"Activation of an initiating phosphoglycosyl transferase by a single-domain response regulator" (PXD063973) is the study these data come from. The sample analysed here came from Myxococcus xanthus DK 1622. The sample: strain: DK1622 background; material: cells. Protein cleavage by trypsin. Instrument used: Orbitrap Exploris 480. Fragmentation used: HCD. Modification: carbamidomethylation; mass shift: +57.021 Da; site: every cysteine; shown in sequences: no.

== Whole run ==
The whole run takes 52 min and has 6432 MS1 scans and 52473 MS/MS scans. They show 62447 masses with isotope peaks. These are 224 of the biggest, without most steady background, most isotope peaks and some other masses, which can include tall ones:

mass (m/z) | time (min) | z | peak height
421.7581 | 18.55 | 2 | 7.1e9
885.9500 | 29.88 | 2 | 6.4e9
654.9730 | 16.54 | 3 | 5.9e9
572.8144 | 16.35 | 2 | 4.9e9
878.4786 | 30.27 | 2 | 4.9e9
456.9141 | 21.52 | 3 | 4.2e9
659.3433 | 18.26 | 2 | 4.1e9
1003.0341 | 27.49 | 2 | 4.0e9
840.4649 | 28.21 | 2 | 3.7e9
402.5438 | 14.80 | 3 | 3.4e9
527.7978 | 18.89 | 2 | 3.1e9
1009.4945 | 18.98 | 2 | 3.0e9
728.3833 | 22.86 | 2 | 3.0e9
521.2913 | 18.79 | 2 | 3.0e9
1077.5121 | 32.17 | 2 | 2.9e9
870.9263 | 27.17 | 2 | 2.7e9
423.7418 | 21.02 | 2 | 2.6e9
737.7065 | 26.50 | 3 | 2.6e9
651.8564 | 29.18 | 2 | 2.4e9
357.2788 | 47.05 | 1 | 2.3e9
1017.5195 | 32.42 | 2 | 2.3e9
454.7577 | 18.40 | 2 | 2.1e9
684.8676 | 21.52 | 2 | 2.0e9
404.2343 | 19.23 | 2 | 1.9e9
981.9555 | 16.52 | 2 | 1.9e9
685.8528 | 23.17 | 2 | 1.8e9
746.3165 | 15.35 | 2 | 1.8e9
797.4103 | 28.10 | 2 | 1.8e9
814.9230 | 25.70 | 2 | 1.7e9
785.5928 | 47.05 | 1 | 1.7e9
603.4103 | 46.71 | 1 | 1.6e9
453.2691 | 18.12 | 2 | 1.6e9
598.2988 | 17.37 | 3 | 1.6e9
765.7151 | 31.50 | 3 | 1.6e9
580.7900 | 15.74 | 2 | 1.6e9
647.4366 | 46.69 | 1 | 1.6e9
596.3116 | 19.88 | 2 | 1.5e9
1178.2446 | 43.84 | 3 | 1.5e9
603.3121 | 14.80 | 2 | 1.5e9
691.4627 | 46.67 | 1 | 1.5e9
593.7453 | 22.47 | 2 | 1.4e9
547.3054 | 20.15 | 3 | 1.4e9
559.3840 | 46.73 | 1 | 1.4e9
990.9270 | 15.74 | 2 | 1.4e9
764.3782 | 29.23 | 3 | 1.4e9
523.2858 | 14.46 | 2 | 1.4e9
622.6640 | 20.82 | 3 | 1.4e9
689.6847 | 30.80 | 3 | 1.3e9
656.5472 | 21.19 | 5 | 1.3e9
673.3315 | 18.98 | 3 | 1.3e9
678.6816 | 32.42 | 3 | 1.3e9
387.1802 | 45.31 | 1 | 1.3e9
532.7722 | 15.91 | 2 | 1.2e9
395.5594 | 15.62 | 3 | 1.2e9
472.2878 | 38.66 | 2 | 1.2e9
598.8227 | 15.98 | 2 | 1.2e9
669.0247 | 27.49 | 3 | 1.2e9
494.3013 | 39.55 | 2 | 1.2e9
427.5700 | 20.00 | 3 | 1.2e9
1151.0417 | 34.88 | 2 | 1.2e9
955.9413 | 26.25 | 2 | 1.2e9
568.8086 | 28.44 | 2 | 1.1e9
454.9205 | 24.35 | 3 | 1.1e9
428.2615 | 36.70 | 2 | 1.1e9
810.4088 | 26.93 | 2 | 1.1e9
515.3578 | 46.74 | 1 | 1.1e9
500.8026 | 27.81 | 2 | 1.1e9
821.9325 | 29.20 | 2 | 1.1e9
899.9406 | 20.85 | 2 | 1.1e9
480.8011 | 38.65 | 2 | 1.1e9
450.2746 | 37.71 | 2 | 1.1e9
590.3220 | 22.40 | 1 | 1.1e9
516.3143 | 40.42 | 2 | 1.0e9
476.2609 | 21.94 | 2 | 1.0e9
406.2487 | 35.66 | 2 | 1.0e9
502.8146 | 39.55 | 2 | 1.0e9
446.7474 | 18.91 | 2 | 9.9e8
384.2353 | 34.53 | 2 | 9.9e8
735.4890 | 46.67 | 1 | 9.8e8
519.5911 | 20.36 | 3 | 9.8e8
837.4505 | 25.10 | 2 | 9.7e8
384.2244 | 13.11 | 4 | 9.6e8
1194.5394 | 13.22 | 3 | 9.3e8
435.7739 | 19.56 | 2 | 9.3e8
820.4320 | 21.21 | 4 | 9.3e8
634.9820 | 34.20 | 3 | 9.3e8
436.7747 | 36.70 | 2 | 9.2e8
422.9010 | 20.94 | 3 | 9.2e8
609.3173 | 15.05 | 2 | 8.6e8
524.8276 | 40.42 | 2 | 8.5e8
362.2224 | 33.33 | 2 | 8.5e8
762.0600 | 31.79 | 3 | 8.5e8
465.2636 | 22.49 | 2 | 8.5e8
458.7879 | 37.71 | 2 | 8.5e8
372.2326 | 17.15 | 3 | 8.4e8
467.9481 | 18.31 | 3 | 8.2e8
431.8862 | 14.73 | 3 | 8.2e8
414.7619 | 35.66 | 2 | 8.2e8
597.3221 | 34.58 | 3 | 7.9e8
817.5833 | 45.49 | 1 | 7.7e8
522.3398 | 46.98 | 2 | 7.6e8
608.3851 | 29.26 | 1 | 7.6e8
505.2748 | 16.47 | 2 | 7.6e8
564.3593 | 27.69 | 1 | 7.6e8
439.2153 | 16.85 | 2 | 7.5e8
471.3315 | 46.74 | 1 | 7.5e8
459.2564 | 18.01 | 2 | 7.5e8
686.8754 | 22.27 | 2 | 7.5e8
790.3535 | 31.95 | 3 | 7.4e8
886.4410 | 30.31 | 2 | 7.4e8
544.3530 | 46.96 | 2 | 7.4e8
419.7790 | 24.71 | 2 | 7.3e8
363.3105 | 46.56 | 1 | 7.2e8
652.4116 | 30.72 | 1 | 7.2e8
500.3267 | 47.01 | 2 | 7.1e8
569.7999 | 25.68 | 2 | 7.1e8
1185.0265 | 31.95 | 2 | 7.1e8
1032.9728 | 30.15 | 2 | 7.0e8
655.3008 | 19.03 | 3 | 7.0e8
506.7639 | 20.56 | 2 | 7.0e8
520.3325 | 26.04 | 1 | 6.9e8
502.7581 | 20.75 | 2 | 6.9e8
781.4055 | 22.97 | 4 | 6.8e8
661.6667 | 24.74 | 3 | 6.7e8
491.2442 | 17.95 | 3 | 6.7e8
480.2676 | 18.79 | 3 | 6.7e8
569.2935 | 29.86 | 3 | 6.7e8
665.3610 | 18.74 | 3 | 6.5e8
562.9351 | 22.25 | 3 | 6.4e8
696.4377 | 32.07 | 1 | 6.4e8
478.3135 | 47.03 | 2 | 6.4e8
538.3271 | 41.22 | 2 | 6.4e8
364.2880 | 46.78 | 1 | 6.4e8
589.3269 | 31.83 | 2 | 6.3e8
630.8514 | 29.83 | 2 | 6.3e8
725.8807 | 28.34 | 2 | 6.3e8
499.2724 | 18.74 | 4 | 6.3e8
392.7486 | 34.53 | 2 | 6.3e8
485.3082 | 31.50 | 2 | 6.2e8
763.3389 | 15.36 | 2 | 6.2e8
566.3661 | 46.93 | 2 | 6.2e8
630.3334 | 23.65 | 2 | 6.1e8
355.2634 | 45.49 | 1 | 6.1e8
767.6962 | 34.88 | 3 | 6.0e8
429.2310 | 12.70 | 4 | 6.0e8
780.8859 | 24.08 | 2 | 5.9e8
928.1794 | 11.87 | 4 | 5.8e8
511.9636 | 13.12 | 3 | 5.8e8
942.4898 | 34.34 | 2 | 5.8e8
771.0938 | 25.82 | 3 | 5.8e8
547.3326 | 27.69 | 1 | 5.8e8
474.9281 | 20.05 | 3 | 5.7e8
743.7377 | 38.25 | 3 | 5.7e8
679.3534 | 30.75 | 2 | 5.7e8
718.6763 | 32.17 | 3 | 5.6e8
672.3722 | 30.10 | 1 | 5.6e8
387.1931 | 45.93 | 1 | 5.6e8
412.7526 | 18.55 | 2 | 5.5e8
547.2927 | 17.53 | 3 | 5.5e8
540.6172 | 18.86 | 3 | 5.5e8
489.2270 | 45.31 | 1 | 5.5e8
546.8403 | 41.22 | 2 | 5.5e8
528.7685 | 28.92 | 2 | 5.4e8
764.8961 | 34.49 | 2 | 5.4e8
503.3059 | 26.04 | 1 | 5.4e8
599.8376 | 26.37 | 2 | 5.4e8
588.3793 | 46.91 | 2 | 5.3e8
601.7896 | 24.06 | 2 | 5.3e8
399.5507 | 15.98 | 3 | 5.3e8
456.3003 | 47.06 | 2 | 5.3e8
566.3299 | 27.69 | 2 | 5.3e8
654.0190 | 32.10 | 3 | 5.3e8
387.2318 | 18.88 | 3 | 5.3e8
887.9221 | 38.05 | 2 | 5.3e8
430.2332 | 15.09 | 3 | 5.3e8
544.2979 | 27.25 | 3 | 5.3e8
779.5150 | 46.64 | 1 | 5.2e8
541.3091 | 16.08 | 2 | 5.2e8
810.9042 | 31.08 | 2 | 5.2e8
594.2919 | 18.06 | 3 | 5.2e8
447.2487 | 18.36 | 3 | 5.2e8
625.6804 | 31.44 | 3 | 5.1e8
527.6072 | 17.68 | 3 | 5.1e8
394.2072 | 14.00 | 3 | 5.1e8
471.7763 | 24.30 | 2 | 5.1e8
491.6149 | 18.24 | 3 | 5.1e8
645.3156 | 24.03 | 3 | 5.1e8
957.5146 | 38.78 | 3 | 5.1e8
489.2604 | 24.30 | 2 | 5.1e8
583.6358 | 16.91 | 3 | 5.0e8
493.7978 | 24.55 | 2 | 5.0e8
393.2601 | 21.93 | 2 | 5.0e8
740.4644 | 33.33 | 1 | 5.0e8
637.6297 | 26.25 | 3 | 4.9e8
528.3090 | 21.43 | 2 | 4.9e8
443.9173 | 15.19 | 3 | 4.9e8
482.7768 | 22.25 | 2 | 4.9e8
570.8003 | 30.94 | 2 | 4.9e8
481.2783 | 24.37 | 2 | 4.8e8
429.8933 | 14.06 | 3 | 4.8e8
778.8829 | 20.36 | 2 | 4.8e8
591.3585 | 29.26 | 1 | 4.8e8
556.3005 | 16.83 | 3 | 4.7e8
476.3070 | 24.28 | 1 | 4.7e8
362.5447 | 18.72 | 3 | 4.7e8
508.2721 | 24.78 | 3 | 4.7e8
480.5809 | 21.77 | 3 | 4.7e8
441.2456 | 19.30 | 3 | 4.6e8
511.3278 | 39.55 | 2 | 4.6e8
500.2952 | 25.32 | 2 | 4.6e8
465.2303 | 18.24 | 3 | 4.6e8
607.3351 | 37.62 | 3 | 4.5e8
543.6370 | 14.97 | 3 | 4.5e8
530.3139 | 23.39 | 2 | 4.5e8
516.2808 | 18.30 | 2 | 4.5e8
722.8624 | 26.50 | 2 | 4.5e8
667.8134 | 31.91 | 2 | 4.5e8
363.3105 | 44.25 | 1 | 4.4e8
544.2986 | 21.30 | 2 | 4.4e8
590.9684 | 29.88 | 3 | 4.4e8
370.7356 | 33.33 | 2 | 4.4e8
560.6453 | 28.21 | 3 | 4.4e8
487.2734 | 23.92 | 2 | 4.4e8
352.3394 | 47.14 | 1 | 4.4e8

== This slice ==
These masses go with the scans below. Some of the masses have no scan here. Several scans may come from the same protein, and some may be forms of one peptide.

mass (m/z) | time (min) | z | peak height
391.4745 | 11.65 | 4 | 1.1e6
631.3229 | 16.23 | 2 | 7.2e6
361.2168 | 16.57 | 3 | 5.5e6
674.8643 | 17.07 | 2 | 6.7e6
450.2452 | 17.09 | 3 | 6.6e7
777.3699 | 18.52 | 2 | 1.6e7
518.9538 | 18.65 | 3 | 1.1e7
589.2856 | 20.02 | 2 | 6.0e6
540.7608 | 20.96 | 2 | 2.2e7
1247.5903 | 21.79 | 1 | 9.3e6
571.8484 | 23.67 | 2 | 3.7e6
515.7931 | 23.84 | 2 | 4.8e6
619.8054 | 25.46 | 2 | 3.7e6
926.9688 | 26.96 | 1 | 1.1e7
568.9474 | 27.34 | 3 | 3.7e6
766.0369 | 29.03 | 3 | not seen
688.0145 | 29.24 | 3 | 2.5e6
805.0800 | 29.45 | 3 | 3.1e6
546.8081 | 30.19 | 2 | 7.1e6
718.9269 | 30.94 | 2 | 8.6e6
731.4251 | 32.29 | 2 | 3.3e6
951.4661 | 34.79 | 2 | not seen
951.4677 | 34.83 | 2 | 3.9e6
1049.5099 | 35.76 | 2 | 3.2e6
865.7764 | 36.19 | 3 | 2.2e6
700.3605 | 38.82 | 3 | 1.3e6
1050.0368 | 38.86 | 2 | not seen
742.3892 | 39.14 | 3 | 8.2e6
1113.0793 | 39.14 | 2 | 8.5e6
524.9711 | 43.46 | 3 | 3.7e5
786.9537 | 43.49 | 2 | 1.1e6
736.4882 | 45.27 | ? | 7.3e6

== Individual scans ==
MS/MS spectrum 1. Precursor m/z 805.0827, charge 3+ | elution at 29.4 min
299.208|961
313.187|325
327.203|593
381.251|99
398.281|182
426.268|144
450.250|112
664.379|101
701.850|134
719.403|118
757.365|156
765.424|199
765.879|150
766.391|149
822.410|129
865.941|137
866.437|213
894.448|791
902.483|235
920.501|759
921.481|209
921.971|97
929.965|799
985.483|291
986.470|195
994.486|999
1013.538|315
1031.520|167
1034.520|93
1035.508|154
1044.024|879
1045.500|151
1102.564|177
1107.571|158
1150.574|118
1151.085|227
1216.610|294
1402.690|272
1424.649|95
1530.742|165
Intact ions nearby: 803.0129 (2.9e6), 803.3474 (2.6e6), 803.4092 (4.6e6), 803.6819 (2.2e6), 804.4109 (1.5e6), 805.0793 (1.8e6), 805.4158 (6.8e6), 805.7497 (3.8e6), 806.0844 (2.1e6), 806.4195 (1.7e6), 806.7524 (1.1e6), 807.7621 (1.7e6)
Sequence: LGGVVEAGSIQWNAEHTTLQFR (prob. 99%)
Peak labels:
m/z 299.208: a4
m/z 313.187: internal GGVV
m/z 327.203: b4
m/z 426.268: b5
m/z 450.250: y3
m/z 664.379: y5
m/z 701.850: y11(2+)
m/z 757.365: y12-NH3(2+)
m/z 765.424: y6
m/z 765.879: y12(2+)
m/z 822.410: y13(2+)
m/z 865.941: y14(2+)
m/z 866.437: b17-H2O(2+)
m/z 894.448: y15(2+)
m/z 902.483: y7
m/z 929.965: y16(2+)
m/z 985.483: y17-H2O(2+)
m/z 994.486: y17(2+)
m/z 1031.520: y8
m/z 1035.508: y18-NH3(2+)
m/z 1044.024: y18(2+)
m/z 1102.564: y9
m/z 1150.574: y21(2+)
m/z 1151.085: y21(2+) 13C
m/z 1216.610: y10
m/z 1402.690: y11
m/z 1530.742: y12

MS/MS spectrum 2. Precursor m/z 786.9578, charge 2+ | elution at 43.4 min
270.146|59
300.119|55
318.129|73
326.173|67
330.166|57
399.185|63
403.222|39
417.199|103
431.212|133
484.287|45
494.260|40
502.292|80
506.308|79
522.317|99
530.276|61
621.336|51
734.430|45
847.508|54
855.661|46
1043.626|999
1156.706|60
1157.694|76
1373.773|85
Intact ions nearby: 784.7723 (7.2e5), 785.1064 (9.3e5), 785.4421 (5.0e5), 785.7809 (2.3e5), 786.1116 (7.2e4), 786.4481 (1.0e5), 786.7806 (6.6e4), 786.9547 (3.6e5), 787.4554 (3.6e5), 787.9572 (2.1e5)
Sequence: VTSELPVLLDFIAR (prob. 90%)
Peak labels:
m/z 270.146: b3-H2O
m/z 300.119: internal TSE-H2O
m/z 318.129: internal TSE
m/z 330.166: internal SEL
m/z 399.185: b4-H2O
m/z 417.199: b4
m/z 431.212: internal TSEL
m/z 506.308: y4
m/z 522.317: y9(2+)
m/z 530.276: b5
m/z 621.336: y5
m/z 734.430: y6
m/z 847.508: y7
m/z 1043.626: y9
m/z 1156.706: y10

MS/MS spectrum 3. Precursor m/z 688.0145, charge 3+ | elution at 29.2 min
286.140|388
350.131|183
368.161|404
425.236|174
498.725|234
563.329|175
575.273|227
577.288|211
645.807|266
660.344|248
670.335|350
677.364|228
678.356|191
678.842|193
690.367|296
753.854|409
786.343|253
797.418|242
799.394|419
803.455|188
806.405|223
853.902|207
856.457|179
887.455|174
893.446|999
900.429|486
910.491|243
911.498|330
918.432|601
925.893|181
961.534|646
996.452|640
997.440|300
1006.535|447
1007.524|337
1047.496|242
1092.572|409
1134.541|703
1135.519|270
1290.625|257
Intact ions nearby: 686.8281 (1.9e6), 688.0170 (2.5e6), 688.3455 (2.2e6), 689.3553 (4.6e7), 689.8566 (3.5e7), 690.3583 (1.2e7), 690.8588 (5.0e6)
Sequence: IIESISEGVSFTGLEHGMR (prob. 90%)
Peak labels:
m/z 286.140: internal EGV
m/z 425.236: b4-H2O
m/z 645.807: y12(2+)
m/z 753.854: y14(2+)
m/z 799.394: y7
m/z 853.902: y16(2+)
m/z 900.429: y8
m/z 910.491: b9-H2O
m/z 918.432: y17(2+)
m/z 1047.496: y9
m/z 1134.541: y10
m/z 1290.625: y12

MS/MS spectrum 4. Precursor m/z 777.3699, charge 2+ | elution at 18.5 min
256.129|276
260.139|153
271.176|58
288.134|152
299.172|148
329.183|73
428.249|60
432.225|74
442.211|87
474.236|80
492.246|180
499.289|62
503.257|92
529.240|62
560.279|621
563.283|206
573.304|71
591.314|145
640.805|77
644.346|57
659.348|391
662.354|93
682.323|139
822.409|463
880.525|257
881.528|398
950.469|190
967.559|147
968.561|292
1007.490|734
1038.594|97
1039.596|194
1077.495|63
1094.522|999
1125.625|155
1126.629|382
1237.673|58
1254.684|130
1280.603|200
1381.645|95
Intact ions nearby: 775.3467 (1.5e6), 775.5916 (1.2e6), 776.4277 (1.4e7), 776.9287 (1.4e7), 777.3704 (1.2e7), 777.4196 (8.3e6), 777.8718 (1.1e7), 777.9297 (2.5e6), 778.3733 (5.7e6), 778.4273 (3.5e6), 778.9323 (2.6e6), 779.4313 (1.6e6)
Sequence: no reliable match
A peptide near this m/z would explain some peaks: AGVAQSASPGVLAAQPK/2 at m/z 776.43, with b4 299.172, y9 880.525, y10 967.559, y11 1038.594, y12 1125.625

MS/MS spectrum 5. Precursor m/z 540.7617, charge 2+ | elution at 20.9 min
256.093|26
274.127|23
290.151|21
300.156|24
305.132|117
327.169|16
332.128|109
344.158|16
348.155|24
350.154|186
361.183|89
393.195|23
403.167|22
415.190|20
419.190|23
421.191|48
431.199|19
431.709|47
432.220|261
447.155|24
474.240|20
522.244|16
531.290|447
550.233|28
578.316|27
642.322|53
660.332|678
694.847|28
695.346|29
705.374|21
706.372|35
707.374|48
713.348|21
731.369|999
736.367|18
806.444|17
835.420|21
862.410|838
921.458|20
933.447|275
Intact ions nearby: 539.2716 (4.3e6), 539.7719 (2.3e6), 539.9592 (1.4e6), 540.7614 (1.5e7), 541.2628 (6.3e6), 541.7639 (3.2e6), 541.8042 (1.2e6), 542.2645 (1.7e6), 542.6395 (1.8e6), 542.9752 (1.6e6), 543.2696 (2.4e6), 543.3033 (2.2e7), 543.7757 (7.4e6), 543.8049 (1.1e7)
Sequence: FAMAEVADAR (prob. 99%)
Peak labels:
m/z 300.156: internal AEV
m/z 332.128: internal MAE
m/z 344.158: y3-NH3
m/z 350.154: b3
m/z 361.183: y3
m/z 393.195: a4
m/z 403.167: internal AMAE
m/z 415.190: y4-NH3
m/z 421.191: b4
m/z 431.199: internal MAEV
m/z 431.709: y8(2+)
m/z 432.220: y4
m/z 531.290: y5
m/z 550.233: b5
m/z 642.322: y6-H2O
m/z 660.332: y6
m/z 731.369: y7
m/z 862.410: y8
m/z 933.447: y9

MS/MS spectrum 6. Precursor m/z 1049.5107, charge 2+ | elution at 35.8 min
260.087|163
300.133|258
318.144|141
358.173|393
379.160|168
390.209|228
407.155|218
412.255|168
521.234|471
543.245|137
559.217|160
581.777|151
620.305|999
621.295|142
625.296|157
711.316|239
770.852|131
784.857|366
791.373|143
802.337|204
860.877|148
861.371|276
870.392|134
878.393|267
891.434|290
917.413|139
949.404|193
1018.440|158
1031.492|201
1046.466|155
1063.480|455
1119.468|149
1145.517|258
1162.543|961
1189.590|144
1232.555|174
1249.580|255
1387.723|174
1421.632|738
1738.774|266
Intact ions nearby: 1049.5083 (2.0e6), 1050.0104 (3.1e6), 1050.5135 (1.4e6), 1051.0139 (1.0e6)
Sequence: TGAQYVGNSGGAVSGDFSTLIP (prob. 90%)
Peak labels:
m/z 260.087: internal SGD
m/z 358.173: b4
m/z 407.155: internal SGDF
m/z 521.234: b5
m/z 620.305: b6
m/z 791.373: b8
m/z 861.371: b9-NH3
m/z 878.393: b9
m/z 917.413: b10-H2O
m/z 1046.466: b12-NH3
m/z 1063.480: b12
m/z 1145.517: b13-NH3
m/z 1162.543: b13
m/z 1232.555: b14-NH3
m/z 1249.580: b14
m/z 1421.632: b16
m/z 1738.774: b19-H2O

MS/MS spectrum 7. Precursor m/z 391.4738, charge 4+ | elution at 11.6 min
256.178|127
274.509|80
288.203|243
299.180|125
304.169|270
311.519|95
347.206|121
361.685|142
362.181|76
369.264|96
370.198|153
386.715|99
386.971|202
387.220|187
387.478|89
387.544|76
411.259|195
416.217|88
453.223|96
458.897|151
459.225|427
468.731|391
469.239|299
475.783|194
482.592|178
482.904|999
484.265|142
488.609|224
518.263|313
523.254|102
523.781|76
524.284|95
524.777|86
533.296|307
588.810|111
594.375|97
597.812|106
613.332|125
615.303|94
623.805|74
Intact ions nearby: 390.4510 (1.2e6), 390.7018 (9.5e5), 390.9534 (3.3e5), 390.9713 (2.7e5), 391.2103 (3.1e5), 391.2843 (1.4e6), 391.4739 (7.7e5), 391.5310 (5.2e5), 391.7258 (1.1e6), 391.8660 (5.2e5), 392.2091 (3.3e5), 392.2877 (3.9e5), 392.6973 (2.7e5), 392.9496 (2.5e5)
Sequence: VRLEDEARPPRPK (prob. 99%)
Peak labels:
m/z 256.178: b2
m/z 274.509: y7(3+)
m/z 369.264: b3
m/z 386.971: p-H2O(4+)
m/z 387.220: p-NH3(4+)
m/z 411.259: y7(2+)
m/z 475.783: y8(2+)
m/z 488.609: y12(3+)
m/z 524.777: b9-H2O(2+)
m/z 533.296: y9(2+)
m/z 588.810: y10-H2O(2+)
m/z 594.375: y5
m/z 597.812: y10(2+)
m/z 613.332: b5

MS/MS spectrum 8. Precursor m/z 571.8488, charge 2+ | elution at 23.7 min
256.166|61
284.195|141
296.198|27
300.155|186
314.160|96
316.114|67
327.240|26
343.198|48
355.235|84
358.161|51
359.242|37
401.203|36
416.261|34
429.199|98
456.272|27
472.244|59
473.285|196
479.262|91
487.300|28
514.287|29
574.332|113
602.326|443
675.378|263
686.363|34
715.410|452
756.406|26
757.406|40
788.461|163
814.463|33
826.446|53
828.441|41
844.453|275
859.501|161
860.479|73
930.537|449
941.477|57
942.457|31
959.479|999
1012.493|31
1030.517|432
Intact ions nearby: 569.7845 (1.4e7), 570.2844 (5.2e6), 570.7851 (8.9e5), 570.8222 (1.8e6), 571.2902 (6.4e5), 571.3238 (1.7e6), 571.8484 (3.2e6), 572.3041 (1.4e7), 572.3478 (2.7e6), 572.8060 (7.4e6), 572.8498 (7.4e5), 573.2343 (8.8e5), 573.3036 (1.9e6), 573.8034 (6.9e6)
Sequence: VIAALTSAGIAR (prob. 99%)
Peak labels:
m/z 256.166: internal IAA
m/z 284.195: b3
m/z 327.240: a4
m/z 355.235: b4
m/z 359.242: y3
m/z 416.261: y4
m/z 487.300: y5
m/z 574.332: y6
m/z 675.378: y7
m/z 788.461: y8
m/z 859.501: y9
m/z 930.537: y10
Probable co-eluting peptide: LADELENLAR/2 at m/z 572.30, with b3 300.155, b4 429.199, y4 473.285, y5 602.326, y6 715.410, y7 844.453, y8 959.479, y9 1030.517

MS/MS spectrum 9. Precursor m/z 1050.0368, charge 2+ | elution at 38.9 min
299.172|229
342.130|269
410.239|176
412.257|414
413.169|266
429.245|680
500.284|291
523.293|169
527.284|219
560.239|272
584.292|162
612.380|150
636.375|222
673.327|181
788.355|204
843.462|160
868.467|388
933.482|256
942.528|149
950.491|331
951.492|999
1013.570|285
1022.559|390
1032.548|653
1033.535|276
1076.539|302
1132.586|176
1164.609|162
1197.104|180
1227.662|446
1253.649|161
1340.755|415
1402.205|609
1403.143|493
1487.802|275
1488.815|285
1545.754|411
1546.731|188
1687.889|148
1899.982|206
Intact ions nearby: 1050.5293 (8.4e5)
Sequence: AQPDEAFIDVAVETLAPNAK (prob. 99%)
Peak labels:
m/z 342.130: internal PDE
m/z 413.169: internal PDEA
m/z 429.245: y4
m/z 500.284: y5
m/z 560.239: internal PDEAF
m/z 843.462: y8
m/z 942.528: y9
m/z 950.491: y18(2+)
m/z 1013.570: y10
m/z 1227.662: y12
m/z 1340.755: y13
m/z 1487.802: y14
m/z 1488.815: y14 13C
m/z 1687.889: y16
m/z 1899.982: y18

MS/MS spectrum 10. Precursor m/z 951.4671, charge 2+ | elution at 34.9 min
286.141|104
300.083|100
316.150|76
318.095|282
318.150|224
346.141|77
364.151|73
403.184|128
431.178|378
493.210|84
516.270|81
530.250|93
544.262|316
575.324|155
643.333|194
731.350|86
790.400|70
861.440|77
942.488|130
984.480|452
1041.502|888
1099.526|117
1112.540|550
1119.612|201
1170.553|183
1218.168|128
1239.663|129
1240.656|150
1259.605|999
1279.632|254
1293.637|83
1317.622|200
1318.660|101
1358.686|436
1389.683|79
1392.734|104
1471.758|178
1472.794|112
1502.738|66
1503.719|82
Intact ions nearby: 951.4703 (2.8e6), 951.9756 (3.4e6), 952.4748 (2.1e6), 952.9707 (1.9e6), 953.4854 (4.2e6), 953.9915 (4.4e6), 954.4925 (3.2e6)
Sequence: DSDILVFAGPGVEYYTR (prob. 99%)
Peak labels:
m/z 286.141: internal GVE
m/z 300.083: b3-H2O
m/z 316.150: internal SDI
m/z 318.095: b3
m/z 403.184: a4
m/z 431.178: b4
m/z 516.270: a5
m/z 544.262: b5
m/z 643.333: b6
m/z 731.350: y5
m/z 790.400: b7
m/z 861.440: b8
m/z 984.480: y8
m/z 1041.502: y9
m/z 1112.540: y10
m/z 1259.605: y11
m/z 1358.686: y12
m/z 1471.758: y13

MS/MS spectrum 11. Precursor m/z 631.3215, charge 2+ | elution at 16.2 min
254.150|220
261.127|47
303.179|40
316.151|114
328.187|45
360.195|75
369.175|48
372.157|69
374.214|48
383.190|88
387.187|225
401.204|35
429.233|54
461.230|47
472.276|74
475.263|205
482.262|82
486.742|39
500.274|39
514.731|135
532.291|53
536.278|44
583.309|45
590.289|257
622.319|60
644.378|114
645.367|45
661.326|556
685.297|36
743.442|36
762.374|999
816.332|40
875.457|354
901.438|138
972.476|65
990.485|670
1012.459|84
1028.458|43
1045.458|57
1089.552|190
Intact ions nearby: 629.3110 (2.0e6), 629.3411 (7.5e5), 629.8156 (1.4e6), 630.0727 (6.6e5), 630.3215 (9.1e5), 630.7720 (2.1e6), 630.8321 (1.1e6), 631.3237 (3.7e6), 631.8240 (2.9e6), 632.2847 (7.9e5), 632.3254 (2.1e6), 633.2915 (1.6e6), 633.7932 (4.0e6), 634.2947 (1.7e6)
Sequence: ATVDLTADTAQR (prob. 99%)
Peak labels:
m/z 254.150: b3-H2O
m/z 303.179: y2
m/z 316.151: internal TVD
m/z 328.187: internal VDL
m/z 369.175: b4-H2O
m/z 374.214: y3
m/z 387.187: b4
m/z 401.204: internal DLTA
m/z 429.233: internal TVDL
m/z 472.276: a5
m/z 475.263: y4
m/z 482.262: b5-H2O
m/z 486.742: y9-H2O(2+)
m/z 500.274: b5
m/z 536.278: y10-H2O(2+)
m/z 583.309: b6-H2O
m/z 590.289: y5
m/z 622.319: p-H2O(2+)
m/z 661.326: y6
m/z 762.374: y7
m/z 875.457: y8
m/z 972.476: y9-H2O
m/z 990.485: y9
m/z 1089.552: y10

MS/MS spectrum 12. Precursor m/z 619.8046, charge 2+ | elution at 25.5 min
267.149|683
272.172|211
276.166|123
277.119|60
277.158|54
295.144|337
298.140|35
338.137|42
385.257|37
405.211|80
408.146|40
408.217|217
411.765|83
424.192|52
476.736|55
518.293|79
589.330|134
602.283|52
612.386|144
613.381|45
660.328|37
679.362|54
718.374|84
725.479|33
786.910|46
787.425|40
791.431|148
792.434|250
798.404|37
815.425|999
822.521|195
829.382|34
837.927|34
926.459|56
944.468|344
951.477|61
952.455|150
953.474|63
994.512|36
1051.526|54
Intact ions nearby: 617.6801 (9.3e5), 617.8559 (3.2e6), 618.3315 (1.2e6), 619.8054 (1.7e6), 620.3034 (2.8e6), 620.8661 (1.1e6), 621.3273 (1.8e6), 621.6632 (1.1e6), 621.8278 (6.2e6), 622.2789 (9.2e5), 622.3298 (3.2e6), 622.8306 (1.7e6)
Sequence: FFEPEALETR (prob. 99%)
Peak labels:
m/z 267.149: a2
m/z 276.166: y2
m/z 277.119: internal FE
m/z 295.144: b2
m/z 298.140: internal PEA
m/z 405.211: y3
m/z 408.217: y7(2+)
m/z 518.293: y4
m/z 589.330: y5
m/z 718.374: y6
m/z 798.404: y7-NH3
m/z 815.425: y7
m/z 926.459: y8-H2O
m/z 944.468: y8

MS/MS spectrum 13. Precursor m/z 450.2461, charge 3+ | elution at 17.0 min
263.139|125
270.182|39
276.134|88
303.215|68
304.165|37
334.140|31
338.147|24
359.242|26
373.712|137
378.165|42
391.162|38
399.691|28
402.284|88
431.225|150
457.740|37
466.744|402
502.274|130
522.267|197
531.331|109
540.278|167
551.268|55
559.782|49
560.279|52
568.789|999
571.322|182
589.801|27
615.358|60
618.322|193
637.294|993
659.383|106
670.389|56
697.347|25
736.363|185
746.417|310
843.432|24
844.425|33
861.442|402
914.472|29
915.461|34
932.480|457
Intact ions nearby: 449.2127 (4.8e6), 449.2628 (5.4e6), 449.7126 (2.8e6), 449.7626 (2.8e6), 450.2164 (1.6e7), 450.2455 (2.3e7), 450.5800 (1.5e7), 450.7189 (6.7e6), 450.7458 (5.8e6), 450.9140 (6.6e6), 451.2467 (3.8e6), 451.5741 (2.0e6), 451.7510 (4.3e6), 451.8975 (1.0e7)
Sequence: LVGFADSQEVKR (prob. 99%)
Peak labels:
m/z 270.182: b3
m/z 276.134: internal GFA
m/z 303.215: y2
m/z 304.165: internal VGF
m/z 334.140: internal FAD
m/z 373.712: y6(2+)
m/z 391.162: internal GFAD
m/z 402.284: y3
m/z 431.225: y7(2+)
m/z 457.740: y8-H2O(2+)
m/z 466.744: y8(2+)
m/z 540.278: y9(2+)
m/z 559.782: y10-H2O(2+)
m/z 560.279: y10-NH3(2+)
m/z 568.789: y10(2+)
m/z 618.322: y11(2+)
m/z 659.383: y5
m/z 746.417: y6
m/z 843.432: y7-H2O
m/z 861.442: y7
m/z 914.472: y8-H2O
m/z 915.461: y8-NH3
m/z 932.480: y8

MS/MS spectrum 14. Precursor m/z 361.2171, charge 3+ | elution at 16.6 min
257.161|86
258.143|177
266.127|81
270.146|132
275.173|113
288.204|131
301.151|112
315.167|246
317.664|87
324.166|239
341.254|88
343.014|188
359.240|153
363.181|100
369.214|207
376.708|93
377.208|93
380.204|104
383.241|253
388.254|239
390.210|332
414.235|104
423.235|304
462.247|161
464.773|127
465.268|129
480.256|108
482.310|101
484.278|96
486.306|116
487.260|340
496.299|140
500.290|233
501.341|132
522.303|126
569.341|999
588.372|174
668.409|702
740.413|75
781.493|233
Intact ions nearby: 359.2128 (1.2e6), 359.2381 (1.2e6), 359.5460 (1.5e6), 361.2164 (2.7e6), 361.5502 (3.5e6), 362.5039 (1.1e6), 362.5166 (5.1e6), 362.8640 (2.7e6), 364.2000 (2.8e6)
Sequence: VSNLVSVHVK (prob. 99%)
Peak labels:
m/z 301.151: b3
m/z 315.167: internal SNL
m/z 324.166: internal SVH
m/z 383.241: y3
m/z 414.235: b4
m/z 423.235: internal VSVH
m/z 482.310: y4
m/z 569.341: y5
m/z 668.409: y6
m/z 781.493: y7

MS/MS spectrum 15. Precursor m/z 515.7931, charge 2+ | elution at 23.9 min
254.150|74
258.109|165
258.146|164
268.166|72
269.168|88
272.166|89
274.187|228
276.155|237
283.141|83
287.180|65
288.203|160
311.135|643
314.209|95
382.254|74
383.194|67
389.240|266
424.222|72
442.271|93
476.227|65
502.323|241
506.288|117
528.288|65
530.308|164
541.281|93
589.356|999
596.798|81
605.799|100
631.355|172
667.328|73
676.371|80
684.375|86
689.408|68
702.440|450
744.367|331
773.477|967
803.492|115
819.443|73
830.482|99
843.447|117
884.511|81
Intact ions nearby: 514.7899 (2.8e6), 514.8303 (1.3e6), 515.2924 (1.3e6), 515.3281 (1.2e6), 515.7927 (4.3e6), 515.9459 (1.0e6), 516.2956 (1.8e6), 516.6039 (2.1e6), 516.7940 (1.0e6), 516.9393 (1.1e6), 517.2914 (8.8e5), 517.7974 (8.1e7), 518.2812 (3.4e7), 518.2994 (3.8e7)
Sequence: EQALSLLEK (prob. 99%)
Peak labels:
m/z 258.109: b2
m/z 258.146: y2-H2O
m/z 276.155: y2
m/z 311.135: b3-H2O
m/z 314.209: internal LSL
m/z 389.240: y3
m/z 424.222: b4-H2O
m/z 442.271: y8-H2O(2+)
m/z 502.323: y4
m/z 589.356: y5
m/z 702.440: y6
m/z 773.477: y7
m/z 884.511: y8-NH3

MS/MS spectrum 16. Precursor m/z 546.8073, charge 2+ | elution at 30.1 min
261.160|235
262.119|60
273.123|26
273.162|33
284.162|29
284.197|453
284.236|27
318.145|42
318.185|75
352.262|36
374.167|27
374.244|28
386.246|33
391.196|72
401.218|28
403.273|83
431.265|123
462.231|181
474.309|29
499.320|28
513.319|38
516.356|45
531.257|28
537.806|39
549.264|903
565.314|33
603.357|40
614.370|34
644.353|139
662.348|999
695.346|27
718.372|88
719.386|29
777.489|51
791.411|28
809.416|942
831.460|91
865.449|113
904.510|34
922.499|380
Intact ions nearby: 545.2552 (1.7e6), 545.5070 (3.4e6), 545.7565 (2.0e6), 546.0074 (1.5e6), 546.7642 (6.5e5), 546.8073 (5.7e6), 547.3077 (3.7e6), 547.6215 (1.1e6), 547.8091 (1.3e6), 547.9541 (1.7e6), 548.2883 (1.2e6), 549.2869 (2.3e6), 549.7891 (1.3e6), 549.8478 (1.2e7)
Sequence: GILFLSATDR (prob. 99%)
Peak labels:
m/z 261.160: internal LF
m/z 273.123: y2-NH3
m/z 284.197: b3
m/z 374.167: y3-NH3
m/z 374.244: internal ILF
m/z 391.196: y3
m/z 403.273: a4
m/z 431.265: b4
m/z 462.231: y4
m/z 531.257: y5-H2O
m/z 537.806: p-H2O(2+)
m/z 549.264: y5
m/z 662.348: y6
m/z 791.411: y7-H2O
m/z 809.416: y7
m/z 922.499: y8

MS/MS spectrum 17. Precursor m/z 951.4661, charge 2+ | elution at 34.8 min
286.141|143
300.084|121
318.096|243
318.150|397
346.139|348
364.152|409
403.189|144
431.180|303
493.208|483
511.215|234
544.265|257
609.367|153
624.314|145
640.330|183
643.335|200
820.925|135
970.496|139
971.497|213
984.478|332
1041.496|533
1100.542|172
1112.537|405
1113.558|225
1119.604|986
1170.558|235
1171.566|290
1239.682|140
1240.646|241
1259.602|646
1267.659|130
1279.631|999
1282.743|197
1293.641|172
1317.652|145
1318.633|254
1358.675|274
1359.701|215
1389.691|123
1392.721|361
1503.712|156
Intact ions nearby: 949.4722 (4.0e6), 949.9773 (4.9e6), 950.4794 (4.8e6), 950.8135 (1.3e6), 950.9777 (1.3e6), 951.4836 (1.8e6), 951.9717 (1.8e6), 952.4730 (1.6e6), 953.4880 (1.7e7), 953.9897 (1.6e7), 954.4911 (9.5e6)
The same precursor as scan 10 and at about the same time. The peaks in common include that scan's b4, b5, b6, y8, y9, y10, y11 and y12.
Sequence: DSDILVFAGPGVEYYTR (prob. 90%)
Peak labels:
m/z 286.141: internal GVE
m/z 300.084: b3-H2O
m/z 318.096: b3
m/z 431.180: b4
m/z 544.265: b5
m/z 643.335: b6
m/z 984.478: y8
m/z 1041.496: y9
m/z 1112.537: y10
m/z 1259.602: y11
m/z 1358.675: y12

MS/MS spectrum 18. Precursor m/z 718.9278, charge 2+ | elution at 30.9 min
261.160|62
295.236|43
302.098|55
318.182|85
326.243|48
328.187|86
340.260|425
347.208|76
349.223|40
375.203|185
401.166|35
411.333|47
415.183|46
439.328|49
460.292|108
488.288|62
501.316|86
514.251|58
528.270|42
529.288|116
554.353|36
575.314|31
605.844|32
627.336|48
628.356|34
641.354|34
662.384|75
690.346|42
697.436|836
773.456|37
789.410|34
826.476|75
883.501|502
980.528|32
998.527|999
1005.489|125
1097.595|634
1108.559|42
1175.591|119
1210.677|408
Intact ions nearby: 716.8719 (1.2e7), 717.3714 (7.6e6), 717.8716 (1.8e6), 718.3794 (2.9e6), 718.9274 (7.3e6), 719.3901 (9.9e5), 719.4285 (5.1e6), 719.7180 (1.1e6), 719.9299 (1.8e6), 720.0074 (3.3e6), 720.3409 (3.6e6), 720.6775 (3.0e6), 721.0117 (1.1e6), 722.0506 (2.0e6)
Sequence: ILLVDGEPVGGVLR (prob. 99%)
Peak labels:
m/z 302.098: internal DGE
m/z 326.243: internal LLV
m/z 328.187: internal LVD
m/z 340.260: b3
m/z 349.223: y7(2+)
m/z 401.166: internal VDGE
m/z 411.333: a4
m/z 439.328: b4
m/z 501.316: y5
m/z 554.353: b5
m/z 605.844: y12(2+)
m/z 662.384: y13(2+)
m/z 697.436: y7
m/z 826.476: y8
m/z 883.501: y9
m/z 998.527: y10
m/z 1097.595: y11
m/z 1210.677: y12
Probable co-eluting peptide: FLGLSEVDADTLR/2 at m/z 718.37, with b2 261.160, b3 318.182, y5 575.314, y6 690.346, y7 789.410, y9 1005.489, y11 1175.591

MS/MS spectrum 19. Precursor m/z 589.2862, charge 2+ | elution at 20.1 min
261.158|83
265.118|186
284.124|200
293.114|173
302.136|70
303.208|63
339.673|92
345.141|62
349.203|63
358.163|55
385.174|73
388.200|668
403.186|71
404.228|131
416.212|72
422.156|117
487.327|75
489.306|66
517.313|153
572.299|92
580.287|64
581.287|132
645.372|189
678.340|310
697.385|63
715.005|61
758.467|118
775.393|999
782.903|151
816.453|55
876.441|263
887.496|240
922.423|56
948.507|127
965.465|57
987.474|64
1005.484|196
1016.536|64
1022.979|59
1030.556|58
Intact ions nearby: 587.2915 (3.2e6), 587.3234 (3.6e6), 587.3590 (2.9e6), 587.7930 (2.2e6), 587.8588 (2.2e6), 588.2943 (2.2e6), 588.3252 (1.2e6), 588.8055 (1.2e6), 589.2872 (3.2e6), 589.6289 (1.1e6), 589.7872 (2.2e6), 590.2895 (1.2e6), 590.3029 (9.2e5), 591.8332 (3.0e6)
Sequence: ATETPPQMFR (prob. 99%)
Peak labels:
m/z 284.124: b3-H2O
m/z 302.136: b3
m/z 339.673: y5(2+)
m/z 385.174: b4-H2O
m/z 388.200: y6(2+)
m/z 403.186: b4
m/z 580.287: p-H2O(2+)
m/z 581.287: y4
m/z 678.340: y5
m/z 775.393: y6
m/z 876.441: y7
m/z 987.474: y8-H2O
m/z 1005.484: y8

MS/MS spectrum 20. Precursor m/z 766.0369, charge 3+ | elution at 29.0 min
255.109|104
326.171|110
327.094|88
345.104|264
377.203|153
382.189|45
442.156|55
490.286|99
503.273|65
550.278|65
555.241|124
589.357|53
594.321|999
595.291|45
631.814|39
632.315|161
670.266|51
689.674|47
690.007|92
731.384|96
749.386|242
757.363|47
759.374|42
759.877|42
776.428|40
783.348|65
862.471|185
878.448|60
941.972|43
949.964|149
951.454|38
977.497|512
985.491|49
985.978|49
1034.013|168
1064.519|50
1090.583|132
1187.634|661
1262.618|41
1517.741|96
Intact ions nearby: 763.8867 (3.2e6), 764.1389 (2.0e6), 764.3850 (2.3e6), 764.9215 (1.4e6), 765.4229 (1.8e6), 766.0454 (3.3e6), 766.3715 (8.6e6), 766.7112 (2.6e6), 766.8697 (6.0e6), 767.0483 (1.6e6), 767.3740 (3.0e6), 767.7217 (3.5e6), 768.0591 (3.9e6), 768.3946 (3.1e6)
Sequence: ASAPAPFHPGTPTGEFVEAAWR (prob. 90%)
Peak labels:
m/z 503.273: y4
m/z 631.814: y11(2+)
m/z 632.315: y5
m/z 689.674: y19(3+)
m/z 690.007: y19(3+) 13C
m/z 731.384: y6
m/z 759.374: y14(2+)
m/z 759.877: y14(2+) 13C
m/z 878.448: y7
m/z 949.964: y17(2+)
m/z 985.491: y18(2+)
m/z 1034.013: y19(2+)
m/z 1064.519: y9
m/z 1262.618: y11
m/z 1517.741: y14

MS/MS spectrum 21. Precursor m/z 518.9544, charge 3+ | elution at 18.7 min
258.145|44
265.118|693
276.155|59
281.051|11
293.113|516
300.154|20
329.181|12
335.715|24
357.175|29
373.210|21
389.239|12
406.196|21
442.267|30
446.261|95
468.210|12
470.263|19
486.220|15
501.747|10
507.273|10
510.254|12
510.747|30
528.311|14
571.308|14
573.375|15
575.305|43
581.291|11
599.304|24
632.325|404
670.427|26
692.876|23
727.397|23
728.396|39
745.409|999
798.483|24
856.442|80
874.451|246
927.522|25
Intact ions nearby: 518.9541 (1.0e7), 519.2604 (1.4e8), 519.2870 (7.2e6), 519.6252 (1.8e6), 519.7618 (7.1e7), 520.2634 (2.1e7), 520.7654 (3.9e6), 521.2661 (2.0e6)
Sequence: VADDVKEGAPSVLVR (prob. 99%)
Peak labels:
m/z 258.145: a3
m/z 335.715: y6(2+)
m/z 528.311: y10(2+)
m/z 573.375: y5
m/z 632.325: b13-H2O(2+)
m/z 670.427: y6
m/z 692.876: y13(2+)
m/z 728.396: y14(2+)
m/z 798.483: y8
m/z 927.522: y9
Probable co-eluting peptide: YELGEGIEK/2 at m/z 519.26, with y2 276.155, b2 293.113, y3 389.239, b3 406.196, y4 446.261, y5 575.305, y7 745.409, y8 874.451

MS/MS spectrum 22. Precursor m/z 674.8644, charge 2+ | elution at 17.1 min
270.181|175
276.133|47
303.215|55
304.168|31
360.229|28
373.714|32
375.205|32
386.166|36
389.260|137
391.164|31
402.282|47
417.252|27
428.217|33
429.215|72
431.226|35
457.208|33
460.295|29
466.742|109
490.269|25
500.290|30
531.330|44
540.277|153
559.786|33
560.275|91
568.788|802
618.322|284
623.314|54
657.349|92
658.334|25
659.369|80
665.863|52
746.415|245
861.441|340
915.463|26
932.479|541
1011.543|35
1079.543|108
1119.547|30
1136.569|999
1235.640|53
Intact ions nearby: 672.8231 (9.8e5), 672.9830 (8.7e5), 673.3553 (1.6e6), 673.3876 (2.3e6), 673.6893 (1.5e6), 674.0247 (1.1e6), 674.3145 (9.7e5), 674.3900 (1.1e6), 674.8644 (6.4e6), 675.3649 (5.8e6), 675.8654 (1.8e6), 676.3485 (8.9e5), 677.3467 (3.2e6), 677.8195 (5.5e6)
The same neutral mass as scan 13, at another charge and at about the same time. Recurring here: that scan's y6(2+), y7, y7(2+), y8, y8(2+), y9(2+), y10(2+) and y11(2+).
Sequence: LVGFADSQEVKR (prob. 99%)
Peak labels:
m/z 270.181: b3
m/z 276.133: internal GFA
m/z 303.215: y2
m/z 304.168: internal VGF
m/z 373.714: y6(2+)
m/z 375.205: internal VGFA
m/z 391.164: internal GFAD
m/z 402.282: y3
m/z 417.252: b4
m/z 431.226: y7(2+)
m/z 466.742: y8(2+)
m/z 531.330: y4
m/z 540.277: y9(2+)
m/z 559.786: y10-H2O(2+)
m/z 560.275: y10-NH3(2+)
m/z 568.788: y10(2+)
m/z 618.322: y11(2+)
m/z 665.863: p-H2O(2+)
m/z 746.415: y6
m/z 861.441: y7
m/z 932.479: y8
m/z 1079.543: y9
m/z 1119.547: y10-NH3
m/z 1136.569: y10
m/z 1235.640: y11

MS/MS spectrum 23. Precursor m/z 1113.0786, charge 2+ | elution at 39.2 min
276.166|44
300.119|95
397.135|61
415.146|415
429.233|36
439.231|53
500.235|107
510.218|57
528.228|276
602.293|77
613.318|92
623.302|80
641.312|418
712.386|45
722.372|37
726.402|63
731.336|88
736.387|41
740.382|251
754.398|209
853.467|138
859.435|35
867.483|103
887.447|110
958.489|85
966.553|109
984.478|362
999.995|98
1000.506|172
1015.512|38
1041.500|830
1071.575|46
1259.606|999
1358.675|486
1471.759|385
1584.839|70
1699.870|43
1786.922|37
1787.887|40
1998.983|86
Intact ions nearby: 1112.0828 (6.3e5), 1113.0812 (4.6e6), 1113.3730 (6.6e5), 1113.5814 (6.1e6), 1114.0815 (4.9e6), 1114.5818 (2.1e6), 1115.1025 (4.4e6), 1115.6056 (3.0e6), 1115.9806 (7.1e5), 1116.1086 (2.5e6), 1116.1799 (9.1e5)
Relative to scan 10, the neutral mass is about 323.22 Da heavier. Shared peaks include that scan's y5, y8, y9, y11, y12 and y13. Shifted by that mass: scan 10's b3 to 641.312 (b6 here), b4 to 754.398 (b7 here), b5 to 867.483 (b8 here), b6 to 966.553 (b9 here).
Sequence: LLPDSDILVFAGPGVEYYTR (prob. 99%)
Peak labels:
m/z 276.166: y2
m/z 300.119: internal PDS
m/z 415.146: internal PDSD
m/z 429.233: internal SDIL
m/z 439.231: y3
m/z 528.228: internal PDSDI
m/z 602.293: y4
m/z 613.318: a6
m/z 623.302: b6-H2O
m/z 641.312: b6
m/z 726.402: a7
m/z 731.336: y5
m/z 736.387: y13(2+)
m/z 754.398: b7
m/z 867.483: b8
m/z 966.553: b9
m/z 984.478: y8
m/z 999.995: y18(2+)
m/z 1000.506: y18(2+) 13C
m/z 1041.500: y9
m/z 1259.606: y11
m/z 1358.675: y12
m/z 1471.759: y13
m/z 1584.839: y14
m/z 1699.870: y15
m/z 1786.922: b17
m/z 1998.983: y18

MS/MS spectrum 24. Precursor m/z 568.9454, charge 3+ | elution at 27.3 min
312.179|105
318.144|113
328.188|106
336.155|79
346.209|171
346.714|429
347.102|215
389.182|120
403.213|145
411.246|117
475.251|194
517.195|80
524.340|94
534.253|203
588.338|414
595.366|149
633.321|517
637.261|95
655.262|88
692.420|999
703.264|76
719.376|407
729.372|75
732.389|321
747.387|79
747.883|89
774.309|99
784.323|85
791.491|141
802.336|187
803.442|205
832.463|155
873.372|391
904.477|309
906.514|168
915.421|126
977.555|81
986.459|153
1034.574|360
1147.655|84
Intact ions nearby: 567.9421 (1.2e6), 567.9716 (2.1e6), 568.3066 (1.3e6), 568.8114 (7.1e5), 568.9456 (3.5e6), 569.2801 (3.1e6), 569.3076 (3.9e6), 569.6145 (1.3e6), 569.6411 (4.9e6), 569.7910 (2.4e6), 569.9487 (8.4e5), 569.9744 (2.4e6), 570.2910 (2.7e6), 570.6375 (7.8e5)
Sequence: VDHDSTFALMLEAQK (prob. 99%)
Peak labels:
m/z 318.144: internal STF-H2O
m/z 336.155: internal STF
m/z 346.209: y3
m/z 475.251: y4
m/z 588.338: y5
m/z 637.261: b6-H2O
m/z 655.262: b6
m/z 719.376: y6
m/z 784.323: b7-H2O
m/z 802.336: b7
m/z 832.463: y7
m/z 873.372: b8
m/z 986.459: b9
Probable co-eluting peptide: LVDACLGADVPALVHR/3 at m/z 569.31, with y2 312.179, b3 328.188, y3 411.246, y5 595.366, y6 692.420, y7 791.491, y8 906.514, b9 915.421, y9 977.555, y10 1034.574, y11 1147.655

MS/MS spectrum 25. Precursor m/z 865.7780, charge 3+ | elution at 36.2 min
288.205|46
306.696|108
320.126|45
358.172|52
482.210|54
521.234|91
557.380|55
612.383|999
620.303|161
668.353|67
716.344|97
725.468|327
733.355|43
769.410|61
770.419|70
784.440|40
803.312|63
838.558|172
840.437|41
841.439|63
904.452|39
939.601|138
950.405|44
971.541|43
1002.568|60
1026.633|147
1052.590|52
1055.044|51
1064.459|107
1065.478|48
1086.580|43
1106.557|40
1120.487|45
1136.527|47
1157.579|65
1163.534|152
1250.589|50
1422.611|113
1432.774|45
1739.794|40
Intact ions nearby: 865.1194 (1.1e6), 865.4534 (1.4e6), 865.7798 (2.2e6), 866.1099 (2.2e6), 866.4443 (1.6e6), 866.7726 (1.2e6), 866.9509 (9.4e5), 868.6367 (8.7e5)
Relative to scan 6, the neutral mass is about 497.31 Da heavier. The peaks in common include that scan's b4, b5 and b6.
Sequence: TGAQYVGN(deam)SGGAVSGDFSTLIPGAVLR (prob. 80%)
Peak labels:
m/z 288.205: y2
m/z 306.696: y6(2+)
m/z 320.126: internal GDF
m/z 358.172: b4
m/z 521.234: b5
m/z 612.383: y6
m/z 620.303: b6
m/z 725.468: y7
m/z 838.558: y8
m/z 939.601: y9
m/z 1026.633: y10
m/z 1064.459: b12
m/z 1163.534: b13
m/z 1250.589: b14
m/z 1422.611: b16
m/z 1432.774: y14

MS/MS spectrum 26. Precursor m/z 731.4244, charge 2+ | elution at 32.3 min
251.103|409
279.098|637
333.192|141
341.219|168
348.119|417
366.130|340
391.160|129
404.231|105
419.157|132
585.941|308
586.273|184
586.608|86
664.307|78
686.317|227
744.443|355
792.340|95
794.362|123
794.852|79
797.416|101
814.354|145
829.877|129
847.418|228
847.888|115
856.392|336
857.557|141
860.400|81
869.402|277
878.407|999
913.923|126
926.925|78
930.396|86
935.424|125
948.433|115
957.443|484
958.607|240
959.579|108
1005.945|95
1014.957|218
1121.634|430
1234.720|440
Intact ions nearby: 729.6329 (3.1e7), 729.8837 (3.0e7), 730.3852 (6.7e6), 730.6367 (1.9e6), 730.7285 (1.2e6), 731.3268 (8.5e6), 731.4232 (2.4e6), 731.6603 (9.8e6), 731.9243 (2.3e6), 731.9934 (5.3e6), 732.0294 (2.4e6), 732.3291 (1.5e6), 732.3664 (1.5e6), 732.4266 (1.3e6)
Sequence: none found

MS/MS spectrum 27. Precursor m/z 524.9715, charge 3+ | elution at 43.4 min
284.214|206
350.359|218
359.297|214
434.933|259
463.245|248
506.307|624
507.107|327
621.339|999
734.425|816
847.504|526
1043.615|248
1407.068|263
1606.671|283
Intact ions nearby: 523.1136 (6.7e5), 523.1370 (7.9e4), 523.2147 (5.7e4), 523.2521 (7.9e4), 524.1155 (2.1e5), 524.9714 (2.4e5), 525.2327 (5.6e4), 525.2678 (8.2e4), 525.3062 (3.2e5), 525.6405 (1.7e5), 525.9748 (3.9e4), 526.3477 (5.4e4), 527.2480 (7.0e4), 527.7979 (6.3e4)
The same neutral mass as scan 2, at another charge and at about the same time. The peaks in common include scan 2's y4, y5, y6, y7 and y9.
Sequence: VTSELPVLLDFIAR (prob. 90%)
Peak labels:
m/z 506.307: y4
m/z 621.339: y5
m/z 734.425: y6
m/z 847.504: y7
m/z 1043.615: y9

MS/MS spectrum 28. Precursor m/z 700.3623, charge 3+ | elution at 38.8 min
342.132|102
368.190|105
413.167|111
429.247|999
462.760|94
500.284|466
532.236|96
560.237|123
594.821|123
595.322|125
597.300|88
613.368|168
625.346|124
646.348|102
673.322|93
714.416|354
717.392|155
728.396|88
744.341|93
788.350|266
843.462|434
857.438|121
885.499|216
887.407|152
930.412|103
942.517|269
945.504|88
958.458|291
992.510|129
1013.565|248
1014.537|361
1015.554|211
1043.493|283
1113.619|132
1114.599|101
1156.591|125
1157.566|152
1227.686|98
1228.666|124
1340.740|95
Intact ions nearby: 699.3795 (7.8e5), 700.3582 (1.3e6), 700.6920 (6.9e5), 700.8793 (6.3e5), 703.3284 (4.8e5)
Same neutral mass as scan 9, in a different charge state and at about the same time. The peaks in common include that scan's y4, y5, y8, y9, y10 and y13.
Sequence: AQPDEAFIDVAVETLAPNAK (prob. 90%)
Peak labels:
m/z 342.132: internal PDE
m/z 413.167: internal PDEA
m/z 429.247: y4
m/z 462.760: y9-H2O(2+)
m/z 500.284: y5
m/z 560.237: internal PDEAF
m/z 613.368: y6
m/z 673.322: internal PDEAFI
m/z 714.416: y7
m/z 843.462: y8
m/z 942.517: y9
m/z 1013.565: y10
m/z 1340.740: y13

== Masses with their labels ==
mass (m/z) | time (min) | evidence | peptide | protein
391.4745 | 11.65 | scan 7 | VRLEDEARPPRPK | Uncharacterized protein (Q1DEB4)
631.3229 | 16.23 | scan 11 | ATVDLTADTAQR | Protein tyrosine phosphatase (Q1DAX5)
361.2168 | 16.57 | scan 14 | VSNLVSVHVK | 28 kDa outer membrane protein (Q1CWA7)
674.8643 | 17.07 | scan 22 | LVGFADSQEVKR | Adventurous gliding motility protein CglE (Q1D2U9)
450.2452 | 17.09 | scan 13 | LVGFADSQEVKR | Adventurous gliding motility protein CglE (Q1D2U9)
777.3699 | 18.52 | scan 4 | unknown | -
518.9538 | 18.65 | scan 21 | VADDVKEGAPSVLVR | ccmE
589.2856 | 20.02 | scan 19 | ATETPPQMFR | ccmE
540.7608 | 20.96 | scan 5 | FAMAEVADAR | 28 kDa outer membrane protein (Q1CWA7)
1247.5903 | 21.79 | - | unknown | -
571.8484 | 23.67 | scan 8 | VIAALTSAGIAR | 28 kDa outer membrane protein (Q1CWA7)
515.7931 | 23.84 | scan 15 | EQALSLLEK | Protein tyrosine phosphatase (Q1DAX5)
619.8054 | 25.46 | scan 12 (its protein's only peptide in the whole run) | FFEPEALETR | Lipoprotein (Q1DAX3) (rests on one peptide)
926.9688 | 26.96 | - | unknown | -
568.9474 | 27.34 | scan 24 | VDHDSTFALMLEAQK | gshB
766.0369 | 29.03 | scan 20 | ASAPAPFHPGTPTGEFVEAAWR | Uncharacterized protein (Q1DEB4)
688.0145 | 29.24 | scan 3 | IIESISEGVSFTGLEHGMR | Protein tyrosine phosphatase (Q1DAX5)
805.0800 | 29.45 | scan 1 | LGGVVEAGSIQWNAEHTTLQFR | ccmE
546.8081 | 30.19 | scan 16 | GILFLSATDR | gshB
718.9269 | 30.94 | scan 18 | ILLVDGEPVGGVLR | gshB
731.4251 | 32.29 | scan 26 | unknown | -
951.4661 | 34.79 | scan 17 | DSDILVFAGPGVEYYTR | Adventurous gliding motility protein CglE (Q1D2U9)
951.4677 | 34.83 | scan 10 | DSDILVFAGPGVEYYTR | Adventurous gliding motility protein CglE (Q1D2U9)
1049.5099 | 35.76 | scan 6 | TGAQYVGNSGGAVSGDFSTLIP | Adventurous gliding motility protein CglE (Q1D2U9)
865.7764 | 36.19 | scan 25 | TGAQYVGN(deam)SGGAVSGDFSTLIPGAVLR (uncertain) | Adventurous gliding motility protein CglE (Q1D2U9), if the peptide is right
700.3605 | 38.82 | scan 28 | AQPDEAFIDVAVETLAPNAK | 28 kDa outer membrane protein (Q1CWA7)
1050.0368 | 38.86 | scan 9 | AQPDEAFIDVAVETLAPNAK | 28 kDa outer membrane protein (Q1CWA7)
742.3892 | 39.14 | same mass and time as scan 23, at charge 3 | LLPDSDILVFAGPGVEYYTR | Adventurous gliding motility protein CglE (Q1D2U9)
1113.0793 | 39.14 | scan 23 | LLPDSDILVFAGPGVEYYTR | Adventurous gliding motility protein CglE (Q1D2U9)
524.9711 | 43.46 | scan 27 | VTSELPVLLDFIAR | gshB
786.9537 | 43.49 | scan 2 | VTSELPVLLDFIAR | gshB
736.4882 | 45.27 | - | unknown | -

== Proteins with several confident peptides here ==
- Scans 1, 19 and 21: 3 peptides of Cytochrome c-type biogenesis protein CcmE (ccmE, Q1D7C0). These scans cover residues 57-103 of its 158 residues.
- Scans 2, 16, 18, 24 and 27: 4 peptides of Glutathione synthetase (gshB, Q1DGC3). These scans cover residues 18-32, 143-156, 173-182 and 215-228 of its 322 residues.
- Scans 3, 11 and 15: 3 peptides of Protein tyrosine phosphatase (MXAN_1963, Q1DAX5). These scans cover residues 252-263, 292-300 and 388-406 of its 538 residues.
- Scans 5, 8, 9, 14 and 28: 4 peptides of 28 kDa outer membrane protein (MXAN_7203, Q1CWA7). These scans cover residues 52-71, 84-95, 126-135 and 215-224 of its 248 residues.
- Scans 6, 10, 13, 17, 22 and 23: 4 peptides of Adventurous gliding motility protein CglE (MXAN_4866, Q1D2U9). These scans cover residues 98-119, 127-138 and 157-176 of its 209 residues. Scan 25 may belong here too.
- Scans 7 and 20: 2 peptides of Uncharacterized protein (MXAN_0743, Q1DEB4). These scans cover residues 98-110 and 114-135 of its 260 residues.